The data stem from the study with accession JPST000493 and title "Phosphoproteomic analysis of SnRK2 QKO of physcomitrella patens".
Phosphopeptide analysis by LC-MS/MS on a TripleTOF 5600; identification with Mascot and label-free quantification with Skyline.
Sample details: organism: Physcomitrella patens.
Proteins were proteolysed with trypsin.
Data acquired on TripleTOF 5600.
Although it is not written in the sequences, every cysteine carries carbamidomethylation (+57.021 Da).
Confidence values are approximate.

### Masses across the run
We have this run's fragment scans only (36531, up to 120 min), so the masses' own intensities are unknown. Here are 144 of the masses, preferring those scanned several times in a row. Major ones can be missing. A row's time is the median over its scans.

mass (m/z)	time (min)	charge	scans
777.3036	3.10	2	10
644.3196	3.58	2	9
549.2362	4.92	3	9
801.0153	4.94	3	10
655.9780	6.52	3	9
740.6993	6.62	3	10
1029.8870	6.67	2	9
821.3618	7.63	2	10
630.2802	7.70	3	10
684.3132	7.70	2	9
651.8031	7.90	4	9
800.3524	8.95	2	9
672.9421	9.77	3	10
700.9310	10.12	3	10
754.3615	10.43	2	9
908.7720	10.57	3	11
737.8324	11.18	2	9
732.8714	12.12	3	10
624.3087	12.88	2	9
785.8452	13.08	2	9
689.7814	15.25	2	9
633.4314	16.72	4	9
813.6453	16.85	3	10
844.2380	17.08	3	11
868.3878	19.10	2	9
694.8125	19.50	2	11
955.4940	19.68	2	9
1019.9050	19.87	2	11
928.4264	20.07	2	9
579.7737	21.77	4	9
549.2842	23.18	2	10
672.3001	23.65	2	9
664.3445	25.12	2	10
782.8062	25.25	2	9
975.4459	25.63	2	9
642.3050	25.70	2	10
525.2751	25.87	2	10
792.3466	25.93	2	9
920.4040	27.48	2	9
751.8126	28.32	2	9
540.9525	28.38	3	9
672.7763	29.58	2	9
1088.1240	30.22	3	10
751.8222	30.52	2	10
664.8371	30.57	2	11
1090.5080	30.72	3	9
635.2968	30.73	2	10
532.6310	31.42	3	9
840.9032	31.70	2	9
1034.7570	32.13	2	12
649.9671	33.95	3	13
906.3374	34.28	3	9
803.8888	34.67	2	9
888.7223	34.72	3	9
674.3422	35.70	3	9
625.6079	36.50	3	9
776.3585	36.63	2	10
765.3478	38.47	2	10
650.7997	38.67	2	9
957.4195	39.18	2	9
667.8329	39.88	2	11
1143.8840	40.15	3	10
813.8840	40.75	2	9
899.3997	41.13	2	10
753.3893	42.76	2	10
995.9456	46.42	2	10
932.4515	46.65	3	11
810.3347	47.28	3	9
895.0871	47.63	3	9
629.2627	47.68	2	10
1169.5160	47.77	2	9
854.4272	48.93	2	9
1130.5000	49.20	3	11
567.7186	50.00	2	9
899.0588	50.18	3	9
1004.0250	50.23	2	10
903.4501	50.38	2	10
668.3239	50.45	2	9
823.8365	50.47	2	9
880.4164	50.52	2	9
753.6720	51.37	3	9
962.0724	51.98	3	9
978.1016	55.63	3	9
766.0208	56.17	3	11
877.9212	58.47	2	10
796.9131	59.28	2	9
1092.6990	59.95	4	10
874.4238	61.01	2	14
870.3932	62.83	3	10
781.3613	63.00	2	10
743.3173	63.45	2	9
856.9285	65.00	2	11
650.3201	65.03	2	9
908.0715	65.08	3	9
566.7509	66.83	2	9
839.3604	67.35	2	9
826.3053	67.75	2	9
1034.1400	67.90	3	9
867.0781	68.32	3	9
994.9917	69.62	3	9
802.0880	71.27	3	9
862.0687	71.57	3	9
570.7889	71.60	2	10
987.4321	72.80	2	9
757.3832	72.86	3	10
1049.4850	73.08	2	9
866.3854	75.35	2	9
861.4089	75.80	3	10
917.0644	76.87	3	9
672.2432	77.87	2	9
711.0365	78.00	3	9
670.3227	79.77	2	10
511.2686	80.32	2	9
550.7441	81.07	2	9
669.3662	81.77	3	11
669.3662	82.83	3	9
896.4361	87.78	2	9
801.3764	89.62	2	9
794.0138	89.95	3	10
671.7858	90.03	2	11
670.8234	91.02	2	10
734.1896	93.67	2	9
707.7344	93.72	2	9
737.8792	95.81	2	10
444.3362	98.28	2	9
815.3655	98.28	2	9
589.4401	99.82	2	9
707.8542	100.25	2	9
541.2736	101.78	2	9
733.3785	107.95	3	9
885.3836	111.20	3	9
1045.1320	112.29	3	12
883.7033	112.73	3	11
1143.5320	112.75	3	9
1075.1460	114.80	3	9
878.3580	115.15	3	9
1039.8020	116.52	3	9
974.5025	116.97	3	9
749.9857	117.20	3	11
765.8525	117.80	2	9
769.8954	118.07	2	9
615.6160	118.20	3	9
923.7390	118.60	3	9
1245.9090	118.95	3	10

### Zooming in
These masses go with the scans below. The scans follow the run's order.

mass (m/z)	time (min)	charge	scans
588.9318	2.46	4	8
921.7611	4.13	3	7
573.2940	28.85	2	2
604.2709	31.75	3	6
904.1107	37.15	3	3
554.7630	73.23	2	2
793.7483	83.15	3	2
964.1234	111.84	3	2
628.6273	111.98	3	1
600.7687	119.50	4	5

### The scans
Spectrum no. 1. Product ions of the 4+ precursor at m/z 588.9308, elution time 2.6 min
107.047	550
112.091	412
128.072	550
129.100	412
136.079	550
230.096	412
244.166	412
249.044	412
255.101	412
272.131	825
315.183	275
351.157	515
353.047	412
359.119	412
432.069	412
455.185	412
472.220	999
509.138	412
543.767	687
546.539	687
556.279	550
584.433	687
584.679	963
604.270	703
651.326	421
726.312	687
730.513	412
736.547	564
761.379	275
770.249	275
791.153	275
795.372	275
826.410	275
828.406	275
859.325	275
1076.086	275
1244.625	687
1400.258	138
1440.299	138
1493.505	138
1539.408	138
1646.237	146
Assignments: no assignments
Interpretation: no peptide assigned

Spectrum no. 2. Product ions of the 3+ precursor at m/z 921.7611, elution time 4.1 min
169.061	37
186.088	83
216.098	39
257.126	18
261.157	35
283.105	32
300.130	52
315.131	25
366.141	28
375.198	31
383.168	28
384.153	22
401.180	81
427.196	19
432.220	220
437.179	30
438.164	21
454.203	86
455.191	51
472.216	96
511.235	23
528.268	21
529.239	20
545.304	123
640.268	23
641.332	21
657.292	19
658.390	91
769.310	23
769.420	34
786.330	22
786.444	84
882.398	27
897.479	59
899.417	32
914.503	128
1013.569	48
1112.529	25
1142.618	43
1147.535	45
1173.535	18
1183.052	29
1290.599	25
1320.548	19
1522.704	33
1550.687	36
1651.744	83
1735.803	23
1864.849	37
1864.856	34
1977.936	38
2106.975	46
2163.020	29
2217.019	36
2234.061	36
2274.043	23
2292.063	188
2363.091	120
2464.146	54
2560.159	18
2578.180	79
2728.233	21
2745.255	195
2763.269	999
Assignments:
precursor	2763.269
y(19)	2292.063
y(20)	2363.091
b(5)	472.216
b(5)-18	454.203
b(4)	401.180
b(5)-17	455.191
internal GSA	216.098
y(16)	1977.936
y(15)	1864.856
b(9)	899.417
y(18)	2163.020
internal ALT[Phospho]	366.141
b(4)-18	383.168
b(9)-17	882.398
b(8)-17	769.310
y(19)-18	2274.043
b(8)	786.330
b(4)-17	384.153
b(2)	257.126
y(20)-17^2	1173.535
Interpretation: QQGSAENALT[Phospho]LQQKGAFNS[Phospho]KEVVR
Posterior probability: 0.90

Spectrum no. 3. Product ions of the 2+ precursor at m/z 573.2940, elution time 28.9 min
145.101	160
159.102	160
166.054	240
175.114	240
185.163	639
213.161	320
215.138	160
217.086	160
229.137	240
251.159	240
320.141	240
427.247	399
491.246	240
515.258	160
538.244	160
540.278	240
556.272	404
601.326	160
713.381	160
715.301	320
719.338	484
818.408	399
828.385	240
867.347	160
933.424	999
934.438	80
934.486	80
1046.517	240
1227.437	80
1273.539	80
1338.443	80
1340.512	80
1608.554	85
Assignments:
y(8)	933.424
a(2)	185.163
y(6)	719.338
b(4)	427.247
y(7)	818.408
b(2)	213.161
y(3)	491.246
y(9)	1046.517
y(9)-17^2	515.258
Interpretation: VLDVGGNCRR
Posterior probability: 0.98

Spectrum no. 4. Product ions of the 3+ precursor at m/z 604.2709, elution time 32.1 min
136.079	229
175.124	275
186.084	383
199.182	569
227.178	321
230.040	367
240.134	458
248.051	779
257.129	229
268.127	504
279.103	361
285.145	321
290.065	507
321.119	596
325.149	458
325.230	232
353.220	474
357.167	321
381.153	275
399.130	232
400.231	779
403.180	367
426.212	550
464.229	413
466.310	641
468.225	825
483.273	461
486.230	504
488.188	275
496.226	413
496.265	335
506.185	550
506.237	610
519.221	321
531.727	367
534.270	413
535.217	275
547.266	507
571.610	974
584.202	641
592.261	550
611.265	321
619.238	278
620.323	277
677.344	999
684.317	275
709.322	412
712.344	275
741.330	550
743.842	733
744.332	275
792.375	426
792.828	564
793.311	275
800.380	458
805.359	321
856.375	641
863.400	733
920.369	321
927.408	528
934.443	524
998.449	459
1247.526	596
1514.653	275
Assignments:
precursor-98^3	571.610
y(4)-64	400.231
y(15)-98^2	743.842
b(5)-98	466.310
y(8)-64	856.375
y(12)	1247.526
a(2)	199.182
y(15)^2	792.828
b(12)-17^2	592.261
y(9)-64	927.408
y(5)-64	547.266
b(4)-98	353.220
y(10)-64	998.449
y(16)-98^2	800.380
y(4)	464.229
y(14)^2	709.322
y(7)^2	403.180
y(10)^2	531.727
y(5)	611.265
y(7)	805.359
b(2)	227.178
y(8)	920.369
internal ADGH	381.153
Interpretation: ILS[Phospho]GLGQAADGHM[Oxidation]AM[Oxidation]AR
Posterior probability: 0.99

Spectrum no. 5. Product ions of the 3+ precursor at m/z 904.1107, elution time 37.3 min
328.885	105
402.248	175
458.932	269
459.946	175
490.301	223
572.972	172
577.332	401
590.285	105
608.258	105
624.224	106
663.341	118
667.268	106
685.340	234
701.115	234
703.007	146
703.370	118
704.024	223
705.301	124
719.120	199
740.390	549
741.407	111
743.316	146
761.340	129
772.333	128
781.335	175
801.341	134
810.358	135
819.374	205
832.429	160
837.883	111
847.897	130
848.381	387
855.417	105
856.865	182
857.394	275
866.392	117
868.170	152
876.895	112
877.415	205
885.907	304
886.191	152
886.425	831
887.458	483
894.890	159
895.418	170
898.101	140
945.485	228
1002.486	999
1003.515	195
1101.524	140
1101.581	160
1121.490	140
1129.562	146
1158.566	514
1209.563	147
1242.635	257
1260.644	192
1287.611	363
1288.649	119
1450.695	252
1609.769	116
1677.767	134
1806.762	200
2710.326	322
Assignments:
y(8)	1002.486
y(6)	740.390
y(10)	1158.566
y(7)	887.458
y(5)	577.332
y(11)	1287.611
precursor	2710.326
b(12)-18	1242.635
y(12)	1450.695
b(7)-18	685.340
b(9)	945.485
y(4)	490.301
b(12)	1260.644
precursor-18^3	898.101
b(7)	703.370
b(15)	1609.769
b(6)	590.285
Interpretation: STAQTTIEIDSLYEGVDFYSTITR
Posterior probability: 0.99

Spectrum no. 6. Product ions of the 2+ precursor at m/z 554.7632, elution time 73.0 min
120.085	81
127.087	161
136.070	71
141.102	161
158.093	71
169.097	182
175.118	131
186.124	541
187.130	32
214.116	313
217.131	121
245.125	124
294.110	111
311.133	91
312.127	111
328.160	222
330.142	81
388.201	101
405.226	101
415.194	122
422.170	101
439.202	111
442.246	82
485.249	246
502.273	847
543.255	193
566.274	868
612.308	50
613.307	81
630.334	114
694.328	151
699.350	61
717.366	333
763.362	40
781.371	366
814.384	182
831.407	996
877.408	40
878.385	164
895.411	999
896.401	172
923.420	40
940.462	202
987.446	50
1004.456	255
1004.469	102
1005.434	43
Assignments:
y(7)	895.411
y(7)-64	831.407
y(4)	566.274
y(4)-64	502.273
a(2)	186.124
y(6)	781.371
y(6)-64	717.366
b(2)	214.116
b(3)	328.160
b(5)	543.255
y(7)-17	878.385
y(5)	694.328
y(1)	175.118
b(4)	415.194
y(5)-64	630.334
y(7)-18^2	439.202
internal NSQ-18	312.127
y(3)-64	405.226
b(3)-17	311.133
internal NSQ	330.142
y(1)-17	158.093
y(6)-18	763.362
y(7)-18	877.408
a(2)+i	187.130
Interpretation: NVNSQPFM[Oxidation]R
Posterior probability: 0.98

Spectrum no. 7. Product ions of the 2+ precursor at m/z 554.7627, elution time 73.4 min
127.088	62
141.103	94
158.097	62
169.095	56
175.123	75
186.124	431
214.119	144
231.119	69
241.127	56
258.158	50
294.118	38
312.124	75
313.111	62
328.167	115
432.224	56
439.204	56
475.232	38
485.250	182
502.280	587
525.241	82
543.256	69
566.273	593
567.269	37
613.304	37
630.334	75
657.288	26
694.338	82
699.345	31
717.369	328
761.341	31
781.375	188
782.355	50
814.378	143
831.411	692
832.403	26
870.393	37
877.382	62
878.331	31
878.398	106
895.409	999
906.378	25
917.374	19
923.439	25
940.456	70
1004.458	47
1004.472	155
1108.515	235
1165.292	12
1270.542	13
The same precursor as scan 6 and at about the same time. The peaks in common include scan 6's b(2), b(3), b(5), y(4), y(5), y(6) and y(7).
Assignments:
y(7)	895.409
y(7)-64	831.411
y(4)	566.273
y(4)-64	502.280
a(2)	186.124
y(6)-64	717.369
y(6)	781.375
b(2)	214.119
b(3)	328.167
y(7)-17	878.398
b(5)-18	525.241
y(5)	694.338
b(5)	543.256
y(7)-18	877.382
y(7)-18^2	439.204
y(2)-64	258.158
b(8)-17	917.374
Interpretation: NVNSQPFM[Oxidation]R
Posterior probability: 0.95

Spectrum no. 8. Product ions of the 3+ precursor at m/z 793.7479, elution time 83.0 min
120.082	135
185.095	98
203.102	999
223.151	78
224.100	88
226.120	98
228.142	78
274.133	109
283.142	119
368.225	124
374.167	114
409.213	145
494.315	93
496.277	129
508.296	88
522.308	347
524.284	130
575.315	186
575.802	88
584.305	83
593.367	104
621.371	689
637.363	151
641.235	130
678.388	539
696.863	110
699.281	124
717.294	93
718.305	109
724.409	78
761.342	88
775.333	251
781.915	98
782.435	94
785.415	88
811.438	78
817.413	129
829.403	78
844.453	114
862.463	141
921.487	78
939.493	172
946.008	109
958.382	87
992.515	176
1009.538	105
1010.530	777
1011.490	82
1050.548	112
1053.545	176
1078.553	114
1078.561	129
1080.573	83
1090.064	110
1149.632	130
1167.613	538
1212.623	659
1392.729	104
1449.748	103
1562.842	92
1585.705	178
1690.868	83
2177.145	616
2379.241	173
Assignments:
y(2)	203.102
b(6)	621.371
y(14)	1212.623
b(24)	2177.145
b(7)	678.388
b(12)	1167.613
b(5)	522.308
b(12)-18^2	575.315
b(23)^2	1053.545
b(4)	409.213
b(9)	862.463
imm(F)	120.082
internal PGAGIQ	524.284
b(10)-18^2	496.277
y(9)	817.413
b(11)-18	1078.561
internal PGAG	283.142
b(9)-18	844.453
b(15)^2	696.863
b(20)^2	946.008
b(10)	1009.538
b(15)	1392.729
b(16)	1449.748
y(2)-18	185.095
internal APG	226.120
b(17)^2	781.915
b(17)	1562.842
b(12)^2	584.305
b(24)-17^2	1080.573
b(18)	1690.868
Interpretation: HISALVGPSFSAPGAGIQISSGAAPS
Posterior probability: 0.99

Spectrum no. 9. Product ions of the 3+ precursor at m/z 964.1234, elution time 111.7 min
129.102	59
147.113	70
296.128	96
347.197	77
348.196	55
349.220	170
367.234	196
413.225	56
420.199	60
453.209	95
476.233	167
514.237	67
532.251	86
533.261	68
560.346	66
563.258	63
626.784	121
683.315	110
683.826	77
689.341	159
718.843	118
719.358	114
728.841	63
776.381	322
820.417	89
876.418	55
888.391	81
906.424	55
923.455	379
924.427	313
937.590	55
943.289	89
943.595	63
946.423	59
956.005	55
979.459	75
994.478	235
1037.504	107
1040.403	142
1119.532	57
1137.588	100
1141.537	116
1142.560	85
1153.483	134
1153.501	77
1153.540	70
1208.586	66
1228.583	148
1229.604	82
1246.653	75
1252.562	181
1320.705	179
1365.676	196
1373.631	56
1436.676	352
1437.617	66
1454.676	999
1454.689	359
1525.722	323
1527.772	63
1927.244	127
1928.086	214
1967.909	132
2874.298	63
Assignments:
y(13)	1454.676
y(8)	923.455
b(14)	1436.676
y(14)	1525.722
y(7)	776.381
y(9)	994.478
b(12)	1252.562
y(4)	476.233
y(6)	689.341
y(11)	1228.583
b(10)	1040.403
b(11)	1153.483
b(19)	1967.909
y(13)-18^2	718.843
y(10)	1141.537
y(3)	347.197
y(1)	147.113
a(2)	129.102
y(8)-17	906.424
Interpretation: GVSS[Phospho]ATSQNQIVIAPESFAFSNVEAEK
Posterior probability: 0.35
Next best: GVS[Phospho]SATSQNQIVIAPESFAFSNVEAEK [0.25]; GVSSATS[Phospho]QNQIVIAPESFAFSNVEAEK [0.20]; GVSSAT[Phospho]SQNQIVIAPESFAFSNVEAEK [0.15]
Too few site-determining ions to place the modification firmly.

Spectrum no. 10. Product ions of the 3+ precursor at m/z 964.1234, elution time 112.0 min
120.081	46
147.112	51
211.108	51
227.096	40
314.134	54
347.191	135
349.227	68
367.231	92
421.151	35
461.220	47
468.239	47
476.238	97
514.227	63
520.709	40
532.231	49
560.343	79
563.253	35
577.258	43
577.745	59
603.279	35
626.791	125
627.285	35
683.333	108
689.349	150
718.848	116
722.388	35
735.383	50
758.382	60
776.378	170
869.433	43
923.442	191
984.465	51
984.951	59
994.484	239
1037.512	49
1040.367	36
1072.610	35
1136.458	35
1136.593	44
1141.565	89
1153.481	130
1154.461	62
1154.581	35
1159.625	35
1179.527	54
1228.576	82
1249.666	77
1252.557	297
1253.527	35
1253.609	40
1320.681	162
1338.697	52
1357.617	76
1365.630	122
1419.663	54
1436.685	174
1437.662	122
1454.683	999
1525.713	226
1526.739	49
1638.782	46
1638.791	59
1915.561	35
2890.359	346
Assignments:
y(13)	1454.683
b(12)	1252.557
y(9)	994.484
y(14)	1525.713
y(8)	923.442
b(14)	1436.685
y(7)	776.378
y(6)	689.349
y(3)	347.191
b(11)	1153.481
b(13)	1365.630
y(13)-17	1437.662
y(13)-18^2	718.848
y(4)	476.238
y(10)	1141.565
y(11)	1228.576
y(12)	1357.617
y(7)-18	758.382
y(15)	1638.791
internal PES	314.134
b(14)-17	1419.663
b(14)-98	1338.697
y(1)	147.112
imm(F)	120.081
y(16)^2	869.433
b(11)-17	1136.458
b(12)-98	1154.581
Interpretation: GVSSATS[Phospho]QNQIVIAPESFAFSNVEAEK
Posterior probability: 0.75
Next best: GVSS[Phospho]ATSQNQIVIAPESFAFSNVEAEK [0.10]; GVS[Phospho]SATSQNQIVIAPESFAFSNVEAEK [0.05]; GVSSAT[Phospho]SQNQIVIAPESFAFSNVEAEK [0.05]
Too few site-determining ions to place the modification firmly.

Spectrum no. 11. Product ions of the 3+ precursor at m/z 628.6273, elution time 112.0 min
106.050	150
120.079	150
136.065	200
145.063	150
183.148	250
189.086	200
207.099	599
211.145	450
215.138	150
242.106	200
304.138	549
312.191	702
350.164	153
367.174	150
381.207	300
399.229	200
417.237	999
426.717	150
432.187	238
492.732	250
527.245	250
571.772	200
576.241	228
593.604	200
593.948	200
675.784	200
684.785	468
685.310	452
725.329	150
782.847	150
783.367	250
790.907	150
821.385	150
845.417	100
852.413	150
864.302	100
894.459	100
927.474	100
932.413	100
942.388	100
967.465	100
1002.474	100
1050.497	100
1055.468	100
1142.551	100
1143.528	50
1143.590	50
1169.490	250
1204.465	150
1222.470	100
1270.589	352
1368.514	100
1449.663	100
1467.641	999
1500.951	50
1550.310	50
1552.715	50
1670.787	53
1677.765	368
Assignments:
y(4)	417.237
b(13)	1467.641
internal PLT	312.191
y(2)	207.099
b(3)-98	304.138
b(12)^2	684.785
internal PL	211.145
b(15)	1677.765
b(12)-98	1270.589
internal PL-28	183.148
b(9)-98^2	492.732
b(10)	1169.490
b(7)-18^2	432.187
b(10)-18^2	576.241
y(4)-18	399.229
y(2)-18	189.086
b(11)-98^2	571.772
b(12)-18^2	675.784
y(1)	106.050
internal TL	215.138
internal QHT	367.174
b(13)-18^2	725.329
b(14)^2	782.847
b(11)-98	1142.551
Interpretation: S[Phospho]PHQHTLSNSAQVPLTS
Posterior probability: 0.80
Next best: SPHQHTLSNS[Phospho]AQVPLTS [0.10]; SPHQHTLS[Phospho]NSAQVPLTS [0.05]
Too few site-determining ions to place the modification firmly.

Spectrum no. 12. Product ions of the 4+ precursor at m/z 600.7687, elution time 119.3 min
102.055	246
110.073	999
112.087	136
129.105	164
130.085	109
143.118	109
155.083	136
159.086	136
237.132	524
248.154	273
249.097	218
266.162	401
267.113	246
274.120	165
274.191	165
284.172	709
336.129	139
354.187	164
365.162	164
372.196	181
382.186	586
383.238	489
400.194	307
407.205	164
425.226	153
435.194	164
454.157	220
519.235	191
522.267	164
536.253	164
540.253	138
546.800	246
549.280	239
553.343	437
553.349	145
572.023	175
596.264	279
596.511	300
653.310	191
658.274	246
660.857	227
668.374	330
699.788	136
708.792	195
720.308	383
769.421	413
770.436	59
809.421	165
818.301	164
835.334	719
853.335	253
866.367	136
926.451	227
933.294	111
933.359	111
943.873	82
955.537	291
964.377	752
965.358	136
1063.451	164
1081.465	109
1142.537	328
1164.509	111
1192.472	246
Assignments:
imm(H)	110.073
y(2)	284.172
b(3)-18	382.186
y(3)	383.238
y(5)	553.343
y(7)	769.421
y(2)-18	266.162
y(6)	668.374
b(3)	400.194
precursor-17^4	596.511
y(9)	955.537
precursor-18^4	596.264
b(8)-98	853.335
a(1)	102.055
y(10)^2	546.800
y(12)^2	660.857
a(3)	372.196
y(14)^3	522.267
b(5)-18	536.253
internal NRPG	425.226
imm(R-17)	112.087
internal PG	155.083
b(8)-18	933.294
y(1)-17	130.085
b(10)-98	1081.465
b(17)-18^2	943.873
Interpretation: ENRPGS[Phospho]DDEVEHSVTDGIVHK
Posterior probability: 0.99

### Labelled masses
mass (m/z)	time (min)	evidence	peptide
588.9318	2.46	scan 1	unlabelled
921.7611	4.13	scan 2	QQGSAENALT[Phospho]LQQKGAFNS[Phospho]KEVVR
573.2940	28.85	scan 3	VLDVGGNCRR
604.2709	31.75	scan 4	ILS[Phospho]GLGQAADGHM[Oxidation]AM[Oxidation]AR
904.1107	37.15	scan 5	STAQTTIEIDSLYEGVDFYSTITR
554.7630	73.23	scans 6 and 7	NVNSQPFM[Oxidation]R
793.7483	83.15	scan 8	HISALVGPSFSAPGAGIQISSGAAPS
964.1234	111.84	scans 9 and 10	GVSSATS[Phospho]QNQIVIAPESFAFSNVEAEK (site uncertain)
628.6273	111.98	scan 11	S[Phospho]PHQHTLSNSAQVPLTS (site uncertain)
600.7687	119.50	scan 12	ENRPGS[Phospho]DDEVEHSVTDGIVHK